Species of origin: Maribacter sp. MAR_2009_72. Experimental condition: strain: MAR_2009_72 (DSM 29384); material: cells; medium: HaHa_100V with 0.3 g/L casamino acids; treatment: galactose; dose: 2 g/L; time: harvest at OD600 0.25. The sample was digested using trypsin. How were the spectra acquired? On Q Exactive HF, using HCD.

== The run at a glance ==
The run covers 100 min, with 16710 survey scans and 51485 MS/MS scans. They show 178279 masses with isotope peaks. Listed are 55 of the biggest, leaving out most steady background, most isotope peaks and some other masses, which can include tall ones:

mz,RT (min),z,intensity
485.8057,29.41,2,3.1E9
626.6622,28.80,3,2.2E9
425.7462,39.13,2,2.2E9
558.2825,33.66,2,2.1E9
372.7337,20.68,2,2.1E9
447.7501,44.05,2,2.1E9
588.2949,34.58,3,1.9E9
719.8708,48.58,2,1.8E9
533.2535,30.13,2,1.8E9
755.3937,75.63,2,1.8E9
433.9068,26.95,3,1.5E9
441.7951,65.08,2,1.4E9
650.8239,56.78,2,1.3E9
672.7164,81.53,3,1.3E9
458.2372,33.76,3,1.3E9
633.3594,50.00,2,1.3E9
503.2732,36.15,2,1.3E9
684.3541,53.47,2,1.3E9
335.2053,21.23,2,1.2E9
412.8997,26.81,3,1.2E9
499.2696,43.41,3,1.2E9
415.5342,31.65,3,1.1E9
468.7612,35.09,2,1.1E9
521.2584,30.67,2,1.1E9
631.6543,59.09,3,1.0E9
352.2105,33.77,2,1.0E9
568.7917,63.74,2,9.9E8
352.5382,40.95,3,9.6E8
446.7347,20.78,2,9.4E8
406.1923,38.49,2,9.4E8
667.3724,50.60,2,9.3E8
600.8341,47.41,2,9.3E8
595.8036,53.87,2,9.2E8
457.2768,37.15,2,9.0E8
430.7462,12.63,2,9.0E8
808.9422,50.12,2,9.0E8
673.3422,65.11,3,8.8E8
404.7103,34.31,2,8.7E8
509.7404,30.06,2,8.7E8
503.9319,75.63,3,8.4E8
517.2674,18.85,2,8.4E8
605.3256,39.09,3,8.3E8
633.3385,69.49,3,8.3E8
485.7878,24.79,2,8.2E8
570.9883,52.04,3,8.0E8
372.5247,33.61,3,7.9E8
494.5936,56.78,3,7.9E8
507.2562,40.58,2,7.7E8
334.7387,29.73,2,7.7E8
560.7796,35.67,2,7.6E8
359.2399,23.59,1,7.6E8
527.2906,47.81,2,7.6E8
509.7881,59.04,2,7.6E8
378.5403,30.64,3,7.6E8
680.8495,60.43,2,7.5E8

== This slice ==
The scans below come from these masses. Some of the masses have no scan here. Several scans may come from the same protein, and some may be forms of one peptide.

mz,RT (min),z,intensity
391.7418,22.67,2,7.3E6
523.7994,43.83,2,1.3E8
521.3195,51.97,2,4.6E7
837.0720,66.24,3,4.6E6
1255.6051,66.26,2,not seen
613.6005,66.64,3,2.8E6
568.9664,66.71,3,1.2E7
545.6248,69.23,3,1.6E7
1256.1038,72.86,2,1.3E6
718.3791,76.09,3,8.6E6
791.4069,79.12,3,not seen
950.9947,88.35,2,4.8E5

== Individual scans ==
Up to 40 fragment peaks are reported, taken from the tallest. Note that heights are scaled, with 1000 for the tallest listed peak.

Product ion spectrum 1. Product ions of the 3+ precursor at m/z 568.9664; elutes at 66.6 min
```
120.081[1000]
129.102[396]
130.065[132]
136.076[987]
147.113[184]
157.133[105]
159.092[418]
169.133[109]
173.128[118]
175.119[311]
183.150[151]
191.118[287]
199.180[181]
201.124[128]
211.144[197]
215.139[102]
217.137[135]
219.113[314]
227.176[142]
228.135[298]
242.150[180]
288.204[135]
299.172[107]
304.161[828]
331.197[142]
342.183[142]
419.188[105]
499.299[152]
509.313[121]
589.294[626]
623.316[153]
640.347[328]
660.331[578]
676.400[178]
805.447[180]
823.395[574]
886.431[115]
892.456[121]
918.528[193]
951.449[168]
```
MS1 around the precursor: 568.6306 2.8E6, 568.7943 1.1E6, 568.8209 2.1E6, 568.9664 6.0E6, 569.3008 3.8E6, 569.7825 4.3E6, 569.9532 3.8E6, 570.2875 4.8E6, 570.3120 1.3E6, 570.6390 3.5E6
Likeliest peptide: INAPLMLQYAGLDER picked at isotope +1
P(correct): 99%
Ions assigned:
y1: 175.12
y2: 304.16
y3: 419.19
y5: 589.29
y6: 660.33
y7: 823.40
y8: 951.45
b2: 228.14
b3: 299.17
b5: 509.31
b6: 640.35
b6-NH3: 623.32
int(PL-CO): 183.15
int(PL): 211.14
int(LQ): 242.15
int(PLM): 342.18
Y immonium: 136.08

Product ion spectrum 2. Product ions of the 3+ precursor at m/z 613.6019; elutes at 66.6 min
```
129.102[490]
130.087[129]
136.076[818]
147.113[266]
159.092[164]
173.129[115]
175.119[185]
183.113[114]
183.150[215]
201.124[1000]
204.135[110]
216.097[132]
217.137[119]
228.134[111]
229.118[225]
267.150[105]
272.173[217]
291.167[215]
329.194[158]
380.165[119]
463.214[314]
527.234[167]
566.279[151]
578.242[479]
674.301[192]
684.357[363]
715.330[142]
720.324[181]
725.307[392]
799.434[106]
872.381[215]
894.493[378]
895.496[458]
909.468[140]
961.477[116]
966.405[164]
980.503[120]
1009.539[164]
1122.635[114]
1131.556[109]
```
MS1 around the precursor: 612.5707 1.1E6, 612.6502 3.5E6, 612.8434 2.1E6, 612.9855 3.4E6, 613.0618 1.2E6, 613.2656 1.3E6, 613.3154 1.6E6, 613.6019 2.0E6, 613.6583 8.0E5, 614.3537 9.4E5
Likeliest peptide: NQHFFYEFFDGDSGK picked at isotope +1
P(correct): 99%
Ions assigned:
y1: 147.11
y2: 204.14
y3: 291.17
y5: 463.21
y6: 578.24
y7: 725.31
y8: 872.38
b3: 380.17
b4: 527.23
b5: 674.30
b7: 966.41
y1-H2O: 129.10
y1-NH3: 130.09
Y immonium: 136.08

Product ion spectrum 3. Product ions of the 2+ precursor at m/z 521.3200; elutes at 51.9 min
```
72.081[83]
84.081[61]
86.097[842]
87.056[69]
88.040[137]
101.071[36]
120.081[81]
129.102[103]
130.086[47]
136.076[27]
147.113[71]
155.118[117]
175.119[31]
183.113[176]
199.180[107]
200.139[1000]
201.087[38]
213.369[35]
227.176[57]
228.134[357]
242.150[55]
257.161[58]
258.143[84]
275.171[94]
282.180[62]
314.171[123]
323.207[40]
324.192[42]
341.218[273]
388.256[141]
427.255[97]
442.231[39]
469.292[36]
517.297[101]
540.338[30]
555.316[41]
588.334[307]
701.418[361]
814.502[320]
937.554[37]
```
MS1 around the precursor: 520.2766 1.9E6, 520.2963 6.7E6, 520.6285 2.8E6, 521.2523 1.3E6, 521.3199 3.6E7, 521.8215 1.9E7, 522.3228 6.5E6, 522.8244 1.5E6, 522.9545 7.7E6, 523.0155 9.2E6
Likeliest peptide: NLLIAELQK
P(correct): 99%
Ions assigned:
y1: 147.11
y2: 275.17
y3: 388.26
y4: 517.30
y5: 588.33
y6: 701.42
y7: 814.50
b2: 228.13
b3: 341.22
y1-H2O: 129.10
y1-NH3: 130.09
y2-H2O: 257.16
y2-NH3: 258.14
b3-H2O: 323.21
b3-NH3: 324.19
a1: 87.06
a2: 200.14
int(LL-CO): 199.18
int(AE): 201.09
int(LL): 227.18
int(LQ): 242.15
int(IAE): 314.17
int(LIAE): 427.26
int(AELQ): 442.23
K-NH3 immonium: 84.08
L/I immonium: 86.10
Q immonium: 101.07

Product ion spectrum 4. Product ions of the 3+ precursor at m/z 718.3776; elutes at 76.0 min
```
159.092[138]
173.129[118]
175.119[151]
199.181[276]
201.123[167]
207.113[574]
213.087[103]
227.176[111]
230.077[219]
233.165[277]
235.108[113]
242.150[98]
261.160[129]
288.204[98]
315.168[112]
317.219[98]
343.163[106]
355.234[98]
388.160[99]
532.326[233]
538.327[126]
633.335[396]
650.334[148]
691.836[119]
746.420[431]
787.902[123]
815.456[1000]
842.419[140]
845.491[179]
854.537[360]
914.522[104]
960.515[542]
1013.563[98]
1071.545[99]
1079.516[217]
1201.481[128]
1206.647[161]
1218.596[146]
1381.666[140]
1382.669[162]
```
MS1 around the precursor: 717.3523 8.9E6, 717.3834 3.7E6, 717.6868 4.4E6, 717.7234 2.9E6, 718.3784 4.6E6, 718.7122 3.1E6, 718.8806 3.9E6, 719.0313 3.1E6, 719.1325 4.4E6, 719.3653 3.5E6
Likeliest peptide: MKNYLSINDIDVLSNWVK picked at isotope +1
P(correct): 90%
Ions assigned:
y5: 633.34
y6: 746.42
y7: 845.49
y8: 960.52
b5: 650.33
b9: 1079.52
int(SIN): 315.17
int(IND): 343.16
int(SNW): 388.16
W immonium: 159.09

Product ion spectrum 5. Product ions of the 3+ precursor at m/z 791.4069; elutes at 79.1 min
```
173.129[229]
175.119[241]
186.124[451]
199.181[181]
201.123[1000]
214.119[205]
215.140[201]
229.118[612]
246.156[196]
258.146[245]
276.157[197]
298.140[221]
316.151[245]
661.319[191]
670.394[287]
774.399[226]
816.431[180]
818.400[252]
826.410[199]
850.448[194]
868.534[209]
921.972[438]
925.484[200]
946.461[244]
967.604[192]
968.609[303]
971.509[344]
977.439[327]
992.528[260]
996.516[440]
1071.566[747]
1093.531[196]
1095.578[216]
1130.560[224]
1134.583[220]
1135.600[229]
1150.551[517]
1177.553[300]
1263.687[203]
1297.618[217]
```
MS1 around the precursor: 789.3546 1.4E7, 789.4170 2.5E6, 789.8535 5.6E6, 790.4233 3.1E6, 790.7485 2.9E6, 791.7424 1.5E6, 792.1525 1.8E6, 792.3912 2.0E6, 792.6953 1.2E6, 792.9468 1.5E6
Likeliest peptide: no confident match

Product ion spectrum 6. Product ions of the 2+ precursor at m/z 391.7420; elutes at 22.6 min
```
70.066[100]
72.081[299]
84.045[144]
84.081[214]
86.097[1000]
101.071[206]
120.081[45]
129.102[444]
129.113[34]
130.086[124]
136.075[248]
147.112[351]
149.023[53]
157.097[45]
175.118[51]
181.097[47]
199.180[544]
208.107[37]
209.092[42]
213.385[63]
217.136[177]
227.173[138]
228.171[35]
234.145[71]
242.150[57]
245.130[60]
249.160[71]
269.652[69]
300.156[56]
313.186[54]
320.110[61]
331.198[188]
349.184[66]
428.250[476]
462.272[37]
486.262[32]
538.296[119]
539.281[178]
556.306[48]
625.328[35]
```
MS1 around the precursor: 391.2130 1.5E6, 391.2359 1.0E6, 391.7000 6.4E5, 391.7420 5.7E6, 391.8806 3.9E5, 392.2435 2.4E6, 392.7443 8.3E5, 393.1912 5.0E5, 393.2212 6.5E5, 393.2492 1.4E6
Likeliest peptide: LLQPPSK
P(correct): 99%
Ions assigned:
y1: 147.11
y2: 234.15
y3: 331.20
y4: 428.25
y5: 556.31
b2: 227.17
y1-H2O: 129.10
y1-NH3: 130.09
y3-H2O: 313.19
y5-H2O: 538.30
y5-NH3: 539.28
y5-H2O 2+: 269.65
a2: 199.18
int(LQ): 242.15
P immonium: 70.07
Q-NH3 immonium: 84.05
K-NH3 immonium: 84.08
L/I immonium: 86.10
Q immonium: 101.07

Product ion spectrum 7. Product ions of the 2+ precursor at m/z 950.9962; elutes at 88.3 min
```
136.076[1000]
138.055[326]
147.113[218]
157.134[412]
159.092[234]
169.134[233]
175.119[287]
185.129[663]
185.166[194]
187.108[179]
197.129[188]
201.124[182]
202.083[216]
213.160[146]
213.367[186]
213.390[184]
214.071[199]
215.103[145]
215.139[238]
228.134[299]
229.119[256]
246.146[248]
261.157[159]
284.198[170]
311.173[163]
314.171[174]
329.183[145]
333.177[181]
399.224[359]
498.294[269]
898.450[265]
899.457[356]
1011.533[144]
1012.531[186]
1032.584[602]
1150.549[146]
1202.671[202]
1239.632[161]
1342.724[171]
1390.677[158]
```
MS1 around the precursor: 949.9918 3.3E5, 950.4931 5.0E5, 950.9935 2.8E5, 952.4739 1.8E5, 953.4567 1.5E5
Likeliest peptide: not identified

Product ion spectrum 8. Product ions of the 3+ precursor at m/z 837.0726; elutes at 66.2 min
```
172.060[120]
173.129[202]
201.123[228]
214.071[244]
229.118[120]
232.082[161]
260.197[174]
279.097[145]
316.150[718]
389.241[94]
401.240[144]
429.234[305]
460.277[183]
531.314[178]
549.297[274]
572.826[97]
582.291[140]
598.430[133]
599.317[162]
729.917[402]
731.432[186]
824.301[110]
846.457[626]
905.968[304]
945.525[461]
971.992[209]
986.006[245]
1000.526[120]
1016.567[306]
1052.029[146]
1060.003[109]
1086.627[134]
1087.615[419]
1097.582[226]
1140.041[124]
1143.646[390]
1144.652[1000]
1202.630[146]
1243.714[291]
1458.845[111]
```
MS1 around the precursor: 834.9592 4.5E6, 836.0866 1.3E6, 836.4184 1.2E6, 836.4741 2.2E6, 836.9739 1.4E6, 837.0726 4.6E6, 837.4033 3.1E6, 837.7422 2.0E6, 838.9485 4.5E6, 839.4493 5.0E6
Likeliest peptide: LNGTNVGGNTSEYDAAVDSLAAEIK
P(correct): 90%
Ions assigned:
y2: 260.20
y3: 389.24
y4: 460.28
y5: 531.31
y7: 731.43
y8: 846.46
y9: 945.53
y10: 1016.57
y11: 1087.62
y12: 1202.63
b6: 599.32
b6-NH3: 582.29
Probable co-eluting peptide: SIDLVGPDEFPLLKK (2+), giving b2 201.12, b3 316.15, b4 429.23, y5 598.43, y9 1086.63, y10 1143.65

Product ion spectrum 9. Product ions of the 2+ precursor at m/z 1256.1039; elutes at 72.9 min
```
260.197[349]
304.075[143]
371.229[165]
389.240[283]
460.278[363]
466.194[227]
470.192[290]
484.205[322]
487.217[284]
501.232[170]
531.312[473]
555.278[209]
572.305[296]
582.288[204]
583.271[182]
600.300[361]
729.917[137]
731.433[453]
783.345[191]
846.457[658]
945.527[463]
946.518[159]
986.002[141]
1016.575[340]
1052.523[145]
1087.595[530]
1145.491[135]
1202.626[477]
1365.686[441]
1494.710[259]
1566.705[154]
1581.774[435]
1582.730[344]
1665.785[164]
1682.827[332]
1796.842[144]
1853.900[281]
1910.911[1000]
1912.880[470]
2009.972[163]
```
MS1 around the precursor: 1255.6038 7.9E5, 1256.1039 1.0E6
Likeliest peptide: LN(+0.98)GTNVGGNTSEYDAAVDSLAAEIK picked at isotope +1
P(correct): 90%
Ions assigned:
y2: 260.20
y3: 389.24
y4: 460.28
y5: 531.31
y7: 731.43
y8: 846.46
y9: 945.53
y10: 1016.58
y11: 1087.60
y12: 1202.63
y13: 1365.69
y14: 1494.71
y15: 1581.77
y16: 1682.83
y17: 1796.84
y18: 1853.90
y19: 1910.91
y20: 2009.97
b5: 501.23
b6: 600.30
b12: 1145.49
y3-H2O: 371.23
y16-NH3: 1665.79
b5-NH3: 484.21
b6-H2O: 582.29
b6-NH3: 583.27
a6: 572.31

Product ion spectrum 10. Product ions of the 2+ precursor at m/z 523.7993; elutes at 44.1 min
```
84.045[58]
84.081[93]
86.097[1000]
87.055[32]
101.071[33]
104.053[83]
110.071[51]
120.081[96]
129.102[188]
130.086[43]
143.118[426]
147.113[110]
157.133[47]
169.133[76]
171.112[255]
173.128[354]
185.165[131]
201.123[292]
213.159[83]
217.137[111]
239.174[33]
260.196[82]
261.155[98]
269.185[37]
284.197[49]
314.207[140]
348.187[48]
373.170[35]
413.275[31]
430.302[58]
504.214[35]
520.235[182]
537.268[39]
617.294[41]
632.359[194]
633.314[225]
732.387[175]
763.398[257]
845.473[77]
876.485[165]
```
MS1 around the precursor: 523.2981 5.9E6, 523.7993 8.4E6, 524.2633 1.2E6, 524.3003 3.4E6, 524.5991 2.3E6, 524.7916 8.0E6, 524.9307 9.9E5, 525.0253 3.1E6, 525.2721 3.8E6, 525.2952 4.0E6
Likeliest peptide: AVIMSDGIIK
P(correct): 95%
Protein: DNA-binding transcriptional response regulator, NtrC family, contains REC, AAA-type ATPase, and a Fis-type DNA-binding domains (SAMN05192545_2122, A0ABY0UK85, Maribacter dokdonensis)
Ions assigned:
y1: 147.11
y2: 260.20
y4: 430.30
y6: 632.36
y7: 763.40
y8: 876.49
b2: 171.11
b3: 284.20
b6: 617.29
y1-H2O: 129.10
y1-NH3: 130.09
y4-NH3: 413.28
a2: 143.12
int(VI-CO): 185.17
int(VI): 213.16
int(SDGI): 373.17
K-NH3 immonium: 84.08
L/I immonium: 86.10
M immonium: 104.05

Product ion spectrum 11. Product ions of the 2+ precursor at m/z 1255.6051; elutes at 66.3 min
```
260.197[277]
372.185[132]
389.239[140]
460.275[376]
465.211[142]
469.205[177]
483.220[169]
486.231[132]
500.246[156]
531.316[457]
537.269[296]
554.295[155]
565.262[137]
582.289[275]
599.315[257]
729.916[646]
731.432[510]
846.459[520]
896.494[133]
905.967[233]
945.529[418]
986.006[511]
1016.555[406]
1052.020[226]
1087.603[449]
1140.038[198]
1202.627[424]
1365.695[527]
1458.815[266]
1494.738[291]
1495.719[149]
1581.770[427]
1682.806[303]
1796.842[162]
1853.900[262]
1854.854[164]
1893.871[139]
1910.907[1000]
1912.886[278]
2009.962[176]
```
Likeliest peptide: LNGTNVGGNTSEYDAAVDSLAAEIK picked at isotope +1
P(correct): 99%
Ions assigned:
y2: 260.20
y3: 389.24
y4: 460.28
y5: 531.32
y7: 731.43
y8: 846.46
y9: 945.53
y10: 1016.56
y11: 1087.60
y12: 1202.63
y13: 1365.70
y14: 1494.74
y15: 1581.77
y16: 1682.81
y17: 1796.84
y18: 1853.90
y19: 1910.91
y20: 2009.96
b5: 500.25
b6: 599.32
y19-NH3: 1893.87
b5-NH3: 483.22
b6-NH3: 582.29

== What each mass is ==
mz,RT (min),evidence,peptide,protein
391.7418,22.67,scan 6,LLQPPSK,-
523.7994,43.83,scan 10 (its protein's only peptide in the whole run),AVIMSDGIIK,"DNA-binding transcriptional response regulator, NtrC family, contains REC, AAA-type ATPase, and a Fis-type DNA-binding domains (A0ABY0UK85) (rests on one peptide)"
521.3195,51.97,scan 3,NLLIAELQK,-
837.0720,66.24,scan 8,LNGTNVGGNTSEYDAAVDSLAAEIK,-
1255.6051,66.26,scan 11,LNGTNVGGNTSEYDAAVDSLAAEIK picked at isotope +1,-
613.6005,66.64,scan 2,NQHFFYEFFDGDSGK picked at isotope +1,-
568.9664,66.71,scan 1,INAPLMLQYAGLDER picked at isotope +1,-
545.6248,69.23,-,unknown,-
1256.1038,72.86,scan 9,LN(+0.98)GTNVGGNTSEYDAAVDSLAAEIK picked at isotope +1,-
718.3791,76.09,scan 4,MKNYLSINDIDVLSNWVK picked at isotope +1,-
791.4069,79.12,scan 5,unknown,-
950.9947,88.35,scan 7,unknown,-